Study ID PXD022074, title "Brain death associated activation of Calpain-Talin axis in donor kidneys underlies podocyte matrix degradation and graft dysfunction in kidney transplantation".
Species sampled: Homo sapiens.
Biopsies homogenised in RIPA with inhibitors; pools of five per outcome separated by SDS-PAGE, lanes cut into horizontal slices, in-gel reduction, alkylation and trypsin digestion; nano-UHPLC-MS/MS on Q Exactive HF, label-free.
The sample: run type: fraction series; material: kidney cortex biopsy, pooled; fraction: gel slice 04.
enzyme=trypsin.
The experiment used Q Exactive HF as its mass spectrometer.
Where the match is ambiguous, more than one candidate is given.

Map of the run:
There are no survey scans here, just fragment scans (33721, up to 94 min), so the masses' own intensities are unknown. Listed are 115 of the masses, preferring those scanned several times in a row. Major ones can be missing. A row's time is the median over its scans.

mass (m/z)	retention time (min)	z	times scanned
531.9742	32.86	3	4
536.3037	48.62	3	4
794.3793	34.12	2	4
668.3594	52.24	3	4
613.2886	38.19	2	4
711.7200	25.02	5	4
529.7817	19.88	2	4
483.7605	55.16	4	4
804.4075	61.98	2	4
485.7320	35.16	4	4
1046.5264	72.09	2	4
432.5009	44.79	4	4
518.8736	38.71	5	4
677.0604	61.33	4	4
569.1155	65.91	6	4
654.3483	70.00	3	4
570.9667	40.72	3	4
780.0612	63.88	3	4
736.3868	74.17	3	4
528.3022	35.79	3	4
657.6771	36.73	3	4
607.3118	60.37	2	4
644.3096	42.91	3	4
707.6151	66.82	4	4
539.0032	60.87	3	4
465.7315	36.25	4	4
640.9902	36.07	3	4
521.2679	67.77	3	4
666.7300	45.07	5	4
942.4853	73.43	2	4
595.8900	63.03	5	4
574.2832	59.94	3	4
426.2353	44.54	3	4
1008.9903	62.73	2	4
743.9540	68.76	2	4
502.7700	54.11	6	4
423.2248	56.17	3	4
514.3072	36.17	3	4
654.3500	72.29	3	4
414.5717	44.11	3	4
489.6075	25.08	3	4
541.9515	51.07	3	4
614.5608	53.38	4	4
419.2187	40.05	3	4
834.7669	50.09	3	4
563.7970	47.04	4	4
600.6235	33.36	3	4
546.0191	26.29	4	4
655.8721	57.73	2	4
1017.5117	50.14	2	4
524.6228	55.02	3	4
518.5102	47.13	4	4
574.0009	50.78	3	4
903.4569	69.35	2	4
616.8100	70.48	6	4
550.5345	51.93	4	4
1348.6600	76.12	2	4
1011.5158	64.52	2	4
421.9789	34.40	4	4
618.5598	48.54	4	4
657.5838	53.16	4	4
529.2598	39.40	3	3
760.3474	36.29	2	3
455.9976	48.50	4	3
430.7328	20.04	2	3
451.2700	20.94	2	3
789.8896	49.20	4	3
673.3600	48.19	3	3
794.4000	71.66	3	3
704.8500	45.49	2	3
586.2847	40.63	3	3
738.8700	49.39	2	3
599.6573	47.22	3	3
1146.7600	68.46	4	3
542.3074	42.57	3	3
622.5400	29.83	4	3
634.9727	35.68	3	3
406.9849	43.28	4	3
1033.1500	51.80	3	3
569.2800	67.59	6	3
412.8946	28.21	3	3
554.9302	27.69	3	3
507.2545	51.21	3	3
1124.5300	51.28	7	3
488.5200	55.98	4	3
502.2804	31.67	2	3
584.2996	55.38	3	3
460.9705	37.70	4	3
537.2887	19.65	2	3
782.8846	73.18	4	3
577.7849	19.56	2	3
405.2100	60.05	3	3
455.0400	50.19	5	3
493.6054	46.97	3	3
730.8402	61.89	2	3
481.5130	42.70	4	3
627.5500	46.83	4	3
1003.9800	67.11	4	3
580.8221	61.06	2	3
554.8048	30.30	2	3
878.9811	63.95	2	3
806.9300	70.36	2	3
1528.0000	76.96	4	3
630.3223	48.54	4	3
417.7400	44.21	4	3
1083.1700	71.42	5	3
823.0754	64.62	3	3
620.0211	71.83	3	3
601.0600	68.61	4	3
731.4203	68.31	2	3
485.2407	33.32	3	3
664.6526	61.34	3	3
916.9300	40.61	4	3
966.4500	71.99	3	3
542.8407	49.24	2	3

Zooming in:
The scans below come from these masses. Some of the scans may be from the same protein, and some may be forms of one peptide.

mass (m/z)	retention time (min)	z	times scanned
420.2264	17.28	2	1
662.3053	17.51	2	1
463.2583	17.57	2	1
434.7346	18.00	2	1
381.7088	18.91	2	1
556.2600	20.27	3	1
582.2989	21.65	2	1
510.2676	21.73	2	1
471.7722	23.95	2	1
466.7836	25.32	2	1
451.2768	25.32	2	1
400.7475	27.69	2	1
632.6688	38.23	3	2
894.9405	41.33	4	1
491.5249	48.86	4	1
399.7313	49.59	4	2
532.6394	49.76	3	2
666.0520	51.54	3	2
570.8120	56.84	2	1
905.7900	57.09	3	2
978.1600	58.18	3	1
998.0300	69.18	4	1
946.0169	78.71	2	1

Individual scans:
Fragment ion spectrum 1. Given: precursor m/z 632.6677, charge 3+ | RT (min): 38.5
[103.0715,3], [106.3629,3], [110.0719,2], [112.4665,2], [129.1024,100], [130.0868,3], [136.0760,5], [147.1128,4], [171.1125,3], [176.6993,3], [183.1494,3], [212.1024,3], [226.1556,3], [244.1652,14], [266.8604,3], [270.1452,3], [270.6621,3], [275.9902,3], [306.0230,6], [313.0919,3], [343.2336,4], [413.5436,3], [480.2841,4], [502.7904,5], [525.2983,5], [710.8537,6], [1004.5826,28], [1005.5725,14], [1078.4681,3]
Peptide: KKMSYM(+15.99)IAFINEYLK at M+1
ID confidence: 30%
Runners-up: IKYAPISGGDHAEVDVPK [20%]; KKM(+15.99)SYMIAFINEYLK at M+1 [10%]
From: Dynein axonemal heavy chain 8 (DNAH8, Q96JB1), if the peptide is right
Ion assignments for the leading candidate:
* 147.1128 = y1
* 710.8537 = y11^2
* 129.1024 = b2^2
* 130.0868 = y1-NH3
* 136.0760 = immonium Y

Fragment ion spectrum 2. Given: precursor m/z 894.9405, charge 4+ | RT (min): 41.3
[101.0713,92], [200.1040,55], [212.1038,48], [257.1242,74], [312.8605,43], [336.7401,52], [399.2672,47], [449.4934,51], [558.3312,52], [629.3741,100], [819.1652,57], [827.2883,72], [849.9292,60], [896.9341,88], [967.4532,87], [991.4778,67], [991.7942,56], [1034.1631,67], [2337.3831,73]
Peptide: no confident match

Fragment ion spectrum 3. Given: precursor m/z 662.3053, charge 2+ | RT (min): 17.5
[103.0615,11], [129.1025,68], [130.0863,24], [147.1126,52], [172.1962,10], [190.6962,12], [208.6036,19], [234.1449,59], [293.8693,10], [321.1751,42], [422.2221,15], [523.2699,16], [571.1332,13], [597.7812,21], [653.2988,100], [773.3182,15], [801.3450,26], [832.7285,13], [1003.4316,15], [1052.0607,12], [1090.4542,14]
Peptide: EREEQETTSSK
ID confidence: 99%
From: Nucleoprotein TPR (TPR, P12270)
Ion assignments:
* 147.1126 = y1
* 234.1449 = y2
* 321.1751 = y3
* 422.2221 = y4
* 523.2699 = y5
* 597.7812 = y10^2
* 801.3450 = b6
* 1003.4316 = b8
* 1090.4542 = b9
* 129.1025 = y1-H2O
* 130.0863 = y1-NH3
* 653.2988 = parent-H2O^2

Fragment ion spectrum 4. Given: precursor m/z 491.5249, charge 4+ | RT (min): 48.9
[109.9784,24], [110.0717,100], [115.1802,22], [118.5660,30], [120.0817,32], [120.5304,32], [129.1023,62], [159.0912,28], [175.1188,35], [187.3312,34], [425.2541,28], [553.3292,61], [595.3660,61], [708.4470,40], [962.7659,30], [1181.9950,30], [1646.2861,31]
Peptide: QKVEMELPGDKIGLHLR
ID confidence: 90%
From: Maltase-glucoamylase (MGAM, O43451)
Ion assignments:
* 175.1188 = y1
* 425.2541 = y3
* 595.3660 = y5
* 708.4470 = y6
* 553.3292 = y10^2
* 110.0717 = immonium H

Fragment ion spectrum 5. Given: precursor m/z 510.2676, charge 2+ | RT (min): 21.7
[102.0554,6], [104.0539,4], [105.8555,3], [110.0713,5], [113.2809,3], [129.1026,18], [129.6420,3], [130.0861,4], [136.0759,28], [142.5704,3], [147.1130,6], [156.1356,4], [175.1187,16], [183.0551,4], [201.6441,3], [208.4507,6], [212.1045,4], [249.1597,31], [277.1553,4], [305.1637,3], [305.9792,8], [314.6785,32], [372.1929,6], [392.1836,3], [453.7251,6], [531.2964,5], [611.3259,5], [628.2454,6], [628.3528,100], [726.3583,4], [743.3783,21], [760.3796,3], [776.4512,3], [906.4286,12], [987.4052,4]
Peptide: IYDPNKNR
ID confidence: 99%
From: Maltase-glucoamylase (MGAM, O43451)
Ion assignments:
* 175.1187 = y1
* 531.2964 = y4
* 628.3528 = y5
* 314.6785 = y5^2
* 743.3783 = y6
* 372.1929 = y6^2
* 906.4286 = y7
* 453.7251 = y7^2
* 277.1553 = b2
* 392.1836 = b3
* 611.3259 = y5-NH3
* 726.3583 = y6-NH3
* 249.1597 = a2
* 212.1045 = internal PN
* 136.0759 = immonium Y

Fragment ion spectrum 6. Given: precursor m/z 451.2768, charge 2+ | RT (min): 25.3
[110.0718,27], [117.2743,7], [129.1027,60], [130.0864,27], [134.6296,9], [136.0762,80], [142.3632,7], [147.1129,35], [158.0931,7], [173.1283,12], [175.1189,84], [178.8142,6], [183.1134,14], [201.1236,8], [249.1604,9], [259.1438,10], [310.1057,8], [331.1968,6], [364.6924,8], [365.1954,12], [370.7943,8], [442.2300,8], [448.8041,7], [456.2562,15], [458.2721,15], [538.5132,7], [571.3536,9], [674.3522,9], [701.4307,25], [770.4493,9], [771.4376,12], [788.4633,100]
Peptide: ISTRLPSK
ID confidence: 99%
From: Maltase-glucoamylase (MGAM, O43451)
Ion assignments:
* 147.1129 = y1
* 331.1968 = y3
* 701.4307 = y6
* 788.4633 = y7
* 201.1236 = b2
* 458.2721 = b4
* 571.3536 = b5
* 129.1027 = y1-H2O
* 130.0864 = y1-NH3
* 770.4493 = y7-H2O
* 771.4376 = y7-NH3
* 183.1134 = b2-H2O
* 173.1283 = a2

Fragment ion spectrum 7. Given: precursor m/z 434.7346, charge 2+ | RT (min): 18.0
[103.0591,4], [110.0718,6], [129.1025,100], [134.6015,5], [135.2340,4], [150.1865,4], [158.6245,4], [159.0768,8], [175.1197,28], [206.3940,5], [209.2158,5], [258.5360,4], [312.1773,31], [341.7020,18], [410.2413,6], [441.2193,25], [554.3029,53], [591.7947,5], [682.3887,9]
Peptide: DAKIEHR
ID confidence: 99%
From: Ankyrin repeat and KH domain-containing protein 1 (ANKHD1, Q8IWZ3)
Ion assignments:
* 175.1197 = y1
* 312.1773 = y2
* 441.2193 = y3
* 554.3029 = y4
* 341.7020 = y5^2
* 410.2413 = b4-H2O
* 159.0768 = a2
* 110.0718 = immonium H

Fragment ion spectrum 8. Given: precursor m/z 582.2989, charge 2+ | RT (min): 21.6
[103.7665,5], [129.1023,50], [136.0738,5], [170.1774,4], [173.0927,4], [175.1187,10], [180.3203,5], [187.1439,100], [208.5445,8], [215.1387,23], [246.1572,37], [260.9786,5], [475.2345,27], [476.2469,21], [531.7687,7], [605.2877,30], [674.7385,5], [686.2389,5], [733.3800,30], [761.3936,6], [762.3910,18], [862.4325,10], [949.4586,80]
Peptide: TLSEKETEAR
ID confidence: 99%
From: Nucleoprotein TPR (TPR, P12270)
Ion assignments:
* 175.1187 = y1
* 246.1572 = y2
* 476.2469 = y4
* 605.2877 = y5
* 733.3800 = y6
* 862.4325 = y7
* 949.4586 = y8
* 475.2345 = y8^2
* 531.7687 = y9^2
* 215.1387 = b2
* 187.1439 = a2

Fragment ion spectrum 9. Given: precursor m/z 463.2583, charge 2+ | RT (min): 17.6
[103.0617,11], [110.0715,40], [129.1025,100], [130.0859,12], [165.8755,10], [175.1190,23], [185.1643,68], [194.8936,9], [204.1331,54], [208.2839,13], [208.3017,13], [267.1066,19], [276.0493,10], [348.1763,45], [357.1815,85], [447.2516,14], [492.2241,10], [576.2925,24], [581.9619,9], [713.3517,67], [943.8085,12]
Peptide: VIHEKDGK
ID confidence: 98%
From: Kinectin (KTN1, Q86UP2)
Ion assignments:
* 204.1331 = y2
* 447.2516 = y4
* 576.2925 = y5
* 713.3517 = y6
* 357.1815 = y6^2
* 129.1025 = y1-H2O
* 130.0859 = y1-NH3
* 348.1763 = y6-H2O^2
* 185.1643 = a2
* 267.1066 = internal HE
* 110.0715 = immonium H

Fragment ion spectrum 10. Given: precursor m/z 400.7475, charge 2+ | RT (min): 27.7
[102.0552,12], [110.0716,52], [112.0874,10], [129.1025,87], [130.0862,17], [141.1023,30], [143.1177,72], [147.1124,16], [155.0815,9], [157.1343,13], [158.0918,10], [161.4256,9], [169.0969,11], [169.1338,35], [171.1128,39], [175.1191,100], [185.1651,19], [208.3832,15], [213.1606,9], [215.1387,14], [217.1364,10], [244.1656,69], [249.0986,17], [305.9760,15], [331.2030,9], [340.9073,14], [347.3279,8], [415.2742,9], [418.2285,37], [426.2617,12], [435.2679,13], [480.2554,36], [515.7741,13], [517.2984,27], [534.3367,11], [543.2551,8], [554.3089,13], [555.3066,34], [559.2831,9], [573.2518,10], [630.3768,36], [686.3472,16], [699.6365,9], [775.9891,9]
Peptide: AVIVSSPK
ID confidence: 99%
From: Zinc finger protein 638 (ZNF638, Q14966)
Ion assignments:
* 147.1124 = y1
* 244.1656 = y2
* 331.2030 = y3
* 418.2285 = y4
* 517.2984 = y5
* 630.3768 = y6
* 171.1128 = b2
* 129.1025 = y1-H2O
* 130.0862 = y1-NH3
* 143.1177 = a2

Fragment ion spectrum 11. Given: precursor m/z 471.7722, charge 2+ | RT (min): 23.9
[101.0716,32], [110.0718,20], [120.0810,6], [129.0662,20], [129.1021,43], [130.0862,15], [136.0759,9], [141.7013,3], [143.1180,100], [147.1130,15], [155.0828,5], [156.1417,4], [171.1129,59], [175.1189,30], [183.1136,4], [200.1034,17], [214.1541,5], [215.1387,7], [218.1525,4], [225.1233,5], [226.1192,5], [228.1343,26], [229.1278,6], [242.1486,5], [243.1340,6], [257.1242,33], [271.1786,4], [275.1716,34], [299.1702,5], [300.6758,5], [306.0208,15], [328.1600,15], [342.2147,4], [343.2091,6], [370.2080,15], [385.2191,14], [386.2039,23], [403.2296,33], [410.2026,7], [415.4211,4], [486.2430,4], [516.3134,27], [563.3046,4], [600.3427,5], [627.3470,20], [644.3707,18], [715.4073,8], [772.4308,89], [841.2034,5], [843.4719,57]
Peptide: VAGAQIQGAK
ID confidence: 99%
From: NAD(P) transhydrogenase, mitochondrial (NNT, Q13423)
Ion assignments:
* 147.1130 = y1
* 218.1525 = y2
* 275.1716 = y3
* 403.2296 = y4
* 516.3134 = y5
* 644.3707 = y6
* 715.4073 = y7
* 772.4308 = y8
* 843.4719 = y9
* 171.1129 = b2
* 228.1343 = b3
* 299.1702 = b4
* 129.1021 = y1-H2O
* 130.0862 = y1-NH3
* 385.2191 = y4-H2O
* 386.2039 = y4-NH3
* 627.3470 = y6-NH3
* 410.2026 = b5-NH3
* 143.1180 = a2
* 271.1786 = a4
* 129.0662 = internal AG
* 200.1034 = internal AQ
* 214.1541 = internal QI-CO
* 242.1486 = internal QI
* 257.1242 = internal GAQ
* 328.1600 = internal AGAQ
* 370.2080 = internal QIQ
* 101.0716 = immonium Q

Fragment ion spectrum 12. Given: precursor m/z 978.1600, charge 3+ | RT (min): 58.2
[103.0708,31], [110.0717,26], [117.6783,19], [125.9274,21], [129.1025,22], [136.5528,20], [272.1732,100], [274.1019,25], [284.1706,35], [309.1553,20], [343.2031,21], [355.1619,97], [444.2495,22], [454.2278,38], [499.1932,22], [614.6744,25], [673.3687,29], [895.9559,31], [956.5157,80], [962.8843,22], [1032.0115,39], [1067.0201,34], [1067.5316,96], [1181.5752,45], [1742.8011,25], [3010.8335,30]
Peptide: EGSVVVDLAAEAGGN(+0.98)FETTKPGELYIHK
ID confidence: 25%
From: NAD(P) transhydrogenase, mitochondrial (NNT, Q13423), if the peptide is right
Ion assignments:
* 284.1706 = y2
* 956.5157 = y8
* 1032.0115 = y19^2
* 1067.5316 = y20^2
* 1181.5752 = y22^2
* 274.1019 = b3
* 129.1025 = y1-H2O
* 355.1619 = b4-H2O
* 454.2278 = b5-H2O
* 110.0717 = immonium H

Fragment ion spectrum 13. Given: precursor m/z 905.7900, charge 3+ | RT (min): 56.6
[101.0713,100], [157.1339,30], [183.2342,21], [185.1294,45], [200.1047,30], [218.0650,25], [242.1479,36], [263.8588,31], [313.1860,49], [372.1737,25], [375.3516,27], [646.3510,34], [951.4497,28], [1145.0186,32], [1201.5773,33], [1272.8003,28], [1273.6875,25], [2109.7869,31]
Peptide: KALLLWAQEQC(+57.02)ATYESVNVTDFK at M+1
ID confidence: 35%
From: Nesprin-2 (SYNE2, Q8WXH0), if the peptide is right
Ion assignments:
* 1201.5773 = y10
* 1145.0186 = y19^2
* 101.0713 = immonium Q

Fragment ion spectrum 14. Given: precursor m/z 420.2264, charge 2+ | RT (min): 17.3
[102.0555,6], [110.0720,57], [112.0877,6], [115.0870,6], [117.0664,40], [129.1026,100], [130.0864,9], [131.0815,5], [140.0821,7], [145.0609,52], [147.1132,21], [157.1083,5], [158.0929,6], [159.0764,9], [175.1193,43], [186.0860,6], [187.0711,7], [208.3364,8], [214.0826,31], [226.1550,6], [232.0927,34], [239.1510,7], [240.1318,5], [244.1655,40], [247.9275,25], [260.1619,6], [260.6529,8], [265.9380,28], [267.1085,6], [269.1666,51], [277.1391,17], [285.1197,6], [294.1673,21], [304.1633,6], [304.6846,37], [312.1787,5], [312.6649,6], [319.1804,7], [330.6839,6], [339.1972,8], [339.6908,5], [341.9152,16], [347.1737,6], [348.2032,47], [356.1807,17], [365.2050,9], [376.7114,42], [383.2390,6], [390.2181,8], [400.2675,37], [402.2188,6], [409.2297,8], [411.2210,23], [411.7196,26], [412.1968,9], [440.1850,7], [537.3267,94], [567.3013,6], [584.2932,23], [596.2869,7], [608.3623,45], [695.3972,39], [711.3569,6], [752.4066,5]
Peptide: SGSAHRPK
ID confidence: 99%
From: Solute carrier family 2, facilitated glucose transporter member 2 (SLC2A2, P11168)
Ion assignments:
* 147.1132 = y1
* 244.1655 = y2
* 400.2675 = y3
* 537.3267 = y4
* 269.1666 = y4^2
* 608.3623 = y5
* 304.6846 = y5^2
* 695.3972 = y6
* 348.2032 = y6^2
* 752.4066 = y7
* 376.7114 = y7^2
* 145.0609 = b2
* 232.0927 = b3
* 440.1850 = b5
* 596.2869 = b6
* 347.1737 = b7^2
* 129.1026 = y1-H2O
* 130.0864 = y1-NH3
* 226.1550 = y2-H2O
* 383.2390 = y3-NH3
* 260.6529 = y4-NH3^2
* 339.1972 = y6-H2O^2
* 339.6908 = y6-NH3^2
* 214.0826 = b3-H2O
* 285.1197 = b4-H2O
* 117.0664 = a2
* 412.1968 = a5
* 411.2210 = parent-H2O^2
* 411.7196 = parent-NH3^2
* 131.0815 = internal SA-CO
* 159.0764 = internal SA
* 294.1673 = internal HR
* 365.2050 = internal AHR
* 110.0720 = immonium H
* 112.0877 = immonium R-NH3

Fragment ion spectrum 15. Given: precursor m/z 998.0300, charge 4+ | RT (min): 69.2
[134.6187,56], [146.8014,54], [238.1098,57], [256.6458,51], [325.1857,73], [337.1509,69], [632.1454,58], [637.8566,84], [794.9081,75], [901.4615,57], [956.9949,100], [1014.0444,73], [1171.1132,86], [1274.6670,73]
Peptide: IYDPNKNRYEVPVPLNIPSMPSSTPEGQLYDVLIK at M+2
ID confidence: 60%
From: Maltase-glucoamylase (MGAM, O43451), if the peptide is right
Ion assignments:
* 637.8566 = y11^2
* 794.9081 = b13^2
* 956.9949 = b16^2
* 1171.1132 = b20^2
* 325.1857 = internal PLN

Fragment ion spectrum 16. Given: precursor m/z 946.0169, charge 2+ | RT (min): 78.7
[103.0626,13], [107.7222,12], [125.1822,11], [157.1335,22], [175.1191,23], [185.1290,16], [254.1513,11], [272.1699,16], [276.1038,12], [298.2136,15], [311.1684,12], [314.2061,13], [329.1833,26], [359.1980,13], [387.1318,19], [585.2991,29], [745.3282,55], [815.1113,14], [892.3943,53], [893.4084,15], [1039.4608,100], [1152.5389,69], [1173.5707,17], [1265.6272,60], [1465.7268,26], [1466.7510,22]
Peptide: AILQSLLLFFC(+57.02)PESPR
ID confidence: 90%
From: Solute carrier family 2, facilitated glucose transporter member 2 (SLC2A2, P11168)
Ion assignments:
* 175.1191 = y1
* 272.1699 = y2
* 359.1980 = y3
* 585.2991 = y5
* 745.3282 = y6
* 892.3943 = y7
* 1039.4608 = y8
* 1152.5389 = y9
* 1265.6272 = y10
* 1465.7268 = y12
* 185.1290 = b2
* 298.2136 = b3
* 157.1335 = a2
* 311.1684 = internal LQS-H2O
* 314.2061 = internal SLL
* 329.1833 = internal LQS
* 387.1318 = internal C(+57.02)PE

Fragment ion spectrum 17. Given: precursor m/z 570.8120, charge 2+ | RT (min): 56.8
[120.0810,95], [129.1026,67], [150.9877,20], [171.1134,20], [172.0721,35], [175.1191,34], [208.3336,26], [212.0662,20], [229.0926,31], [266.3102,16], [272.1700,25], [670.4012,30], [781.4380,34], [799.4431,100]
Peptide: NGGLEVWLPR
ID confidence: 99%
From: Solute carrier family 22 member 6 (SLC22A6, Q4U2R8)
Ion assignments:
* 175.1191 = y1
* 272.1700 = y2
* 670.4012 = y5
* 799.4431 = y6
* 172.0721 = b2
* 229.0926 = b3
* 781.4380 = y6-H2O
* 212.0662 = b3-NH3
* 171.1134 = internal GL

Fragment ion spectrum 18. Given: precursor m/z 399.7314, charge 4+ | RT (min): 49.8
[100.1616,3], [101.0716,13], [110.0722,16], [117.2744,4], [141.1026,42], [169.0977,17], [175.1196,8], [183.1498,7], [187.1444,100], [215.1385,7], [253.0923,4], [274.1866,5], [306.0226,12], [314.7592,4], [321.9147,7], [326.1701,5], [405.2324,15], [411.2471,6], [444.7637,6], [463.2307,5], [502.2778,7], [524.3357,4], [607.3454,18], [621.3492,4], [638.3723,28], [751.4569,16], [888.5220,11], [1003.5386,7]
Peptide: TLPAPLDHINLHVR
ID confidence: 99%
From: Maltase-glucoamylase (MGAM, O43451)
Ion assignments:
* 175.1196 = y1
* 274.1866 = y2
* 411.2471 = y3
* 524.3357 = y4
* 638.3723 = y5
* 751.4569 = y6
* 888.5220 = y7
* 444.7637 = y7^2
* 1003.5386 = y8
* 502.2778 = y8^2
* 607.3454 = y10^2
* 405.2324 = y10^3
* 215.1385 = b2
* 621.3492 = y5-NH3
* 187.1444 = a2
* 141.1026 = internal PA-CO
* 169.0977 = internal PA
* 253.0923 = internal DH
* 326.1701 = internal PLD
* 463.2307 = internal PLDH
* 110.0722 = immonium H

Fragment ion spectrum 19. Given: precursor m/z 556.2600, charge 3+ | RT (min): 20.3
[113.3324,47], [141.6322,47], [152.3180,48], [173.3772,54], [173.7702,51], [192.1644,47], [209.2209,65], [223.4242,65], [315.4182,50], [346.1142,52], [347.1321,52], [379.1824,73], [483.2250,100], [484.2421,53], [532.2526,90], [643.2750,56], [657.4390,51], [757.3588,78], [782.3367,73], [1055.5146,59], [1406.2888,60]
Peptide: not identified

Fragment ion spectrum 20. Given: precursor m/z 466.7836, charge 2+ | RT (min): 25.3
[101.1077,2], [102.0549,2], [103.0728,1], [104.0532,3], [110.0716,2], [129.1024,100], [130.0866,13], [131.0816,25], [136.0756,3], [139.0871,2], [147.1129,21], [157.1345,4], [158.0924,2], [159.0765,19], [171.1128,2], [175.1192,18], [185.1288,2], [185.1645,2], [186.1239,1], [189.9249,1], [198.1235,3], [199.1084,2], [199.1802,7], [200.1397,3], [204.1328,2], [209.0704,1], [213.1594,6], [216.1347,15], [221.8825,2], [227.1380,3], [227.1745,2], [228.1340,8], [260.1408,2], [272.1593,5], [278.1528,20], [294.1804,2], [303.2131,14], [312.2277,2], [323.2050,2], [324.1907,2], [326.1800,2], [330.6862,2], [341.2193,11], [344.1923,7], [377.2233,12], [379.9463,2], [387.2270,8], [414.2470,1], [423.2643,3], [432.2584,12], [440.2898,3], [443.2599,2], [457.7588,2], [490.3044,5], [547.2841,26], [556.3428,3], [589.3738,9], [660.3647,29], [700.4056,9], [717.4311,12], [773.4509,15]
Peptide: SKQVIVMK
ID confidence: 99%
From: NAD(P) transhydrogenase, mitochondrial (NNT, Q13423)
Ion assignments:
* 147.1129 = y1
* 278.1528 = y2
* 377.2233 = y3
* 490.3044 = y4
* 589.3738 = y5
* 717.4311 = y6
* 423.2643 = y7^2
* 216.1347 = b2
* 344.1923 = b3
* 443.2599 = b4
* 556.3428 = b5
* 129.1024 = y1-H2O
* 130.0866 = y1-NH3
* 260.1408 = y2-H2O
* 700.4056 = y6-NH3
* 198.1235 = b2-H2O
* 199.1084 = b2-NH3
* 326.1800 = b3-H2O
* 312.2277 = internal VIV
* 341.2193 = internal QVI
* 101.1077 = immonium K
* 104.0532 = immonium M
Further peaks fit a co-eluting peptide: SALLDEKR (2+, m/z 466.26): b2 159.0765, y1 175.1192, b3 272.1593, y2 303.2131, y3 432.2584, y4 547.2841, y5 660.3647, y6 773.4509

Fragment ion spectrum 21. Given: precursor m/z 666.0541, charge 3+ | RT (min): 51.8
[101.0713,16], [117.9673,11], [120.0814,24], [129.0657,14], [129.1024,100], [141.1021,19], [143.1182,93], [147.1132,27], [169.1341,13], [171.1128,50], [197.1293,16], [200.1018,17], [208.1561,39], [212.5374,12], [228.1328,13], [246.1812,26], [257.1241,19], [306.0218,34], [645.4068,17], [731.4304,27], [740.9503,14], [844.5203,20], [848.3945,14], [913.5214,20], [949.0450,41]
Against scan 11, the neutral mass is about 1053.61 Da heavier. Shared peaks include that scan's b2, b3 and y1.
Peptide: VAGAQIQGAKEVLASDLVVK
ID confidence: 90%
From: NAD(P) transhydrogenase, mitochondrial (NNT, Q13423)
Ion assignments:
* 147.1132 = y1
* 246.1812 = y2
* 731.4304 = y7
* 844.5203 = y8
* 913.5214 = y18^2
* 949.0450 = y19^2
* 171.1128 = b2
* 228.1328 = b3
* 129.1024 = y1-H2O
* 143.1182 = a2
* 129.0657 = internal AG
* 200.1018 = internal AQ
* 257.1241 = internal GAQ
* 101.0713 = immonium Q

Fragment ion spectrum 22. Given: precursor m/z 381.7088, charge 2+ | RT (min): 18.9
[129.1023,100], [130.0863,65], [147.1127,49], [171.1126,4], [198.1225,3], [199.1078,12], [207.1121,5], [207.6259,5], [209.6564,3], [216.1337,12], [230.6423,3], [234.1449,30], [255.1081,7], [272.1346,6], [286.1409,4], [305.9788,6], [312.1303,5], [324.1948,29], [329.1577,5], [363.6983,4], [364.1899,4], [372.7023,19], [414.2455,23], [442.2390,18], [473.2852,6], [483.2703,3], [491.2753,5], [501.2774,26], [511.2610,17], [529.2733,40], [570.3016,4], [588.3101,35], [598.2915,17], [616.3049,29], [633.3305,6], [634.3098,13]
Peptide: DRGLSSK
ID confidence: 99%
From: Maltase-glucoamylase (MGAM, O43451)
Ion assignments:
* 147.1127 = y1
* 234.1449 = y2
* 324.1948 = y6^2
* 272.1346 = b2
* 329.1577 = b3
* 442.2390 = b4
* 529.2733 = b5
* 616.3049 = b6
* 129.1023 = y1-H2O
* 130.0863 = y1-NH3
* 216.1337 = y2-H2O
* 255.1081 = b2-NH3
* 312.1303 = b3-NH3
* 511.2610 = b5-H2O
* 598.2915 = b6-H2O
* 414.2455 = a4
* 501.2774 = a5
* 588.3101 = a6
* 372.7023 = parent-H2O^2
* 171.1126 = internal GL

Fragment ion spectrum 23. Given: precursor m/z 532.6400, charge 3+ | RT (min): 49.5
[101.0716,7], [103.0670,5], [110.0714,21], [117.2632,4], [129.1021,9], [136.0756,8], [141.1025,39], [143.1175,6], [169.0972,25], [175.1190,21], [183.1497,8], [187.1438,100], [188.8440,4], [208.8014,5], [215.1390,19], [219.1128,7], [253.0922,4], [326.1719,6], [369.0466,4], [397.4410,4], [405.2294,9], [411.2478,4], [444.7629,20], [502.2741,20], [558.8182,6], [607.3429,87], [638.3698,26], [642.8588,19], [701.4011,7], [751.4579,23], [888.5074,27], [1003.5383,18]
Same neutral mass as scan 18, in a different charge state and at about the same time. Shared peaks include scan 18's y3, y5, y6, y7, y7^2, y8, y8^2 and y10^2.
Peptide: TLPAPLDHINLHVR
ID confidence: 99%
From: Maltase-glucoamylase (MGAM, O43451)
Ion assignments:
* 175.1190 = y1
* 411.2478 = y3
* 638.3698 = y5
* 751.4579 = y6
* 888.5074 = y7
* 444.7629 = y7^2
* 1003.5383 = y8
* 502.2741 = y8^2
* 558.8182 = y9^2
* 607.3429 = y10^2
* 642.8588 = y11^2
* 215.1390 = b2
* 187.1438 = a2
* 141.1025 = internal PA-CO
* 169.0972 = internal PA
* 253.0922 = internal DH
* 326.1719 = internal PLD
* 110.0714 = immonium H

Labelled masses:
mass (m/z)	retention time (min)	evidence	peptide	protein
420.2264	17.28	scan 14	SGSAHRPK	SLC2A2
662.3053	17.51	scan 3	EREEQETTSSK	TPR
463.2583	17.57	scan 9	VIHEKDGK	KTN1
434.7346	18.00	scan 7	DAKIEHR	ANKHD1
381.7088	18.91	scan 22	DRGLSSK	MGAM
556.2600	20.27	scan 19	no label	-
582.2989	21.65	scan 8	TLSEKETEAR	TPR
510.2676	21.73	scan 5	IYDPNKNR	MGAM
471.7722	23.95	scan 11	VAGAQIQGAK	NNT
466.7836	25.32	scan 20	SKQVIVMK	NNT
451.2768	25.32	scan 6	ISTRLPSK	MGAM
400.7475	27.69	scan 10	AVIVSSPK	ZNF638
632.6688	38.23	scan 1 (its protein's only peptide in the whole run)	KKMSYM(+15.99)IAFINEYLK at M+1 (only a guess)	DNAH8, if the peptide is right (rests on one peptide)
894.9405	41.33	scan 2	no label	-
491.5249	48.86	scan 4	QKVEMELPGDKIGLHLR	MGAM
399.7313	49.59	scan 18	TLPAPLDHINLHVR	MGAM
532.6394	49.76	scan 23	TLPAPLDHINLHVR	MGAM
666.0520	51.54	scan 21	VAGAQIQGAKEVLASDLVVK	NNT
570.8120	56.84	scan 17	NGGLEVWLPR	SLC22A6
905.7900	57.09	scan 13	KALLLWAQEQC(+57.02)ATYESVNVTDFK at M+1 (only a guess)	SYNE2, if the peptide is right
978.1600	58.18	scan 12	EGSVVVDLAAEAGGN(+0.98)FETTKPGELYIHK (only a guess)	NNT, if the peptide is right
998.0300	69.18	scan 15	IYDPNKNRYEVPVPLNIPSMPSSTPEGQLYDVLIK at M+2 (uncertain)	MGAM, if the peptide is right
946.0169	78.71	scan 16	AILQSLLLFFC(+57.02)PESPR	SLC2A2

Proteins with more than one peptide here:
- Scans 3 and 8: 2 peptides of Nucleoprotein TPR (TPR, P12270). These scans cover residues 565-575 and 1503-1512 of its 2363 residues.
- Scans 4, 5, 6, 18, 22 and 23: 5 peptides of Maltase-glucoamylase (MGAM, O43451). These scans cover residues 800-816, 1054-1061, 1122-1129, 1454-1460 and 1699-1712 of its 2753 residues. Scan 15 may belong here too.
- Scans 11, 20 and 21: 3 peptides of NAD(P) transhydrogenase, mitochondrial (NNT, Q13423). These scans cover residues 108-127 and 1035-1042 of its 1086 residues. Scan 12 may belong here too.
- Scans 14 and 16: 2 peptides of Solute carrier family 2, facilitated glucose transporter member 2 (SLC2A2, P11168). These scans cover residues 229-244 and 503-510 of its 524 residues.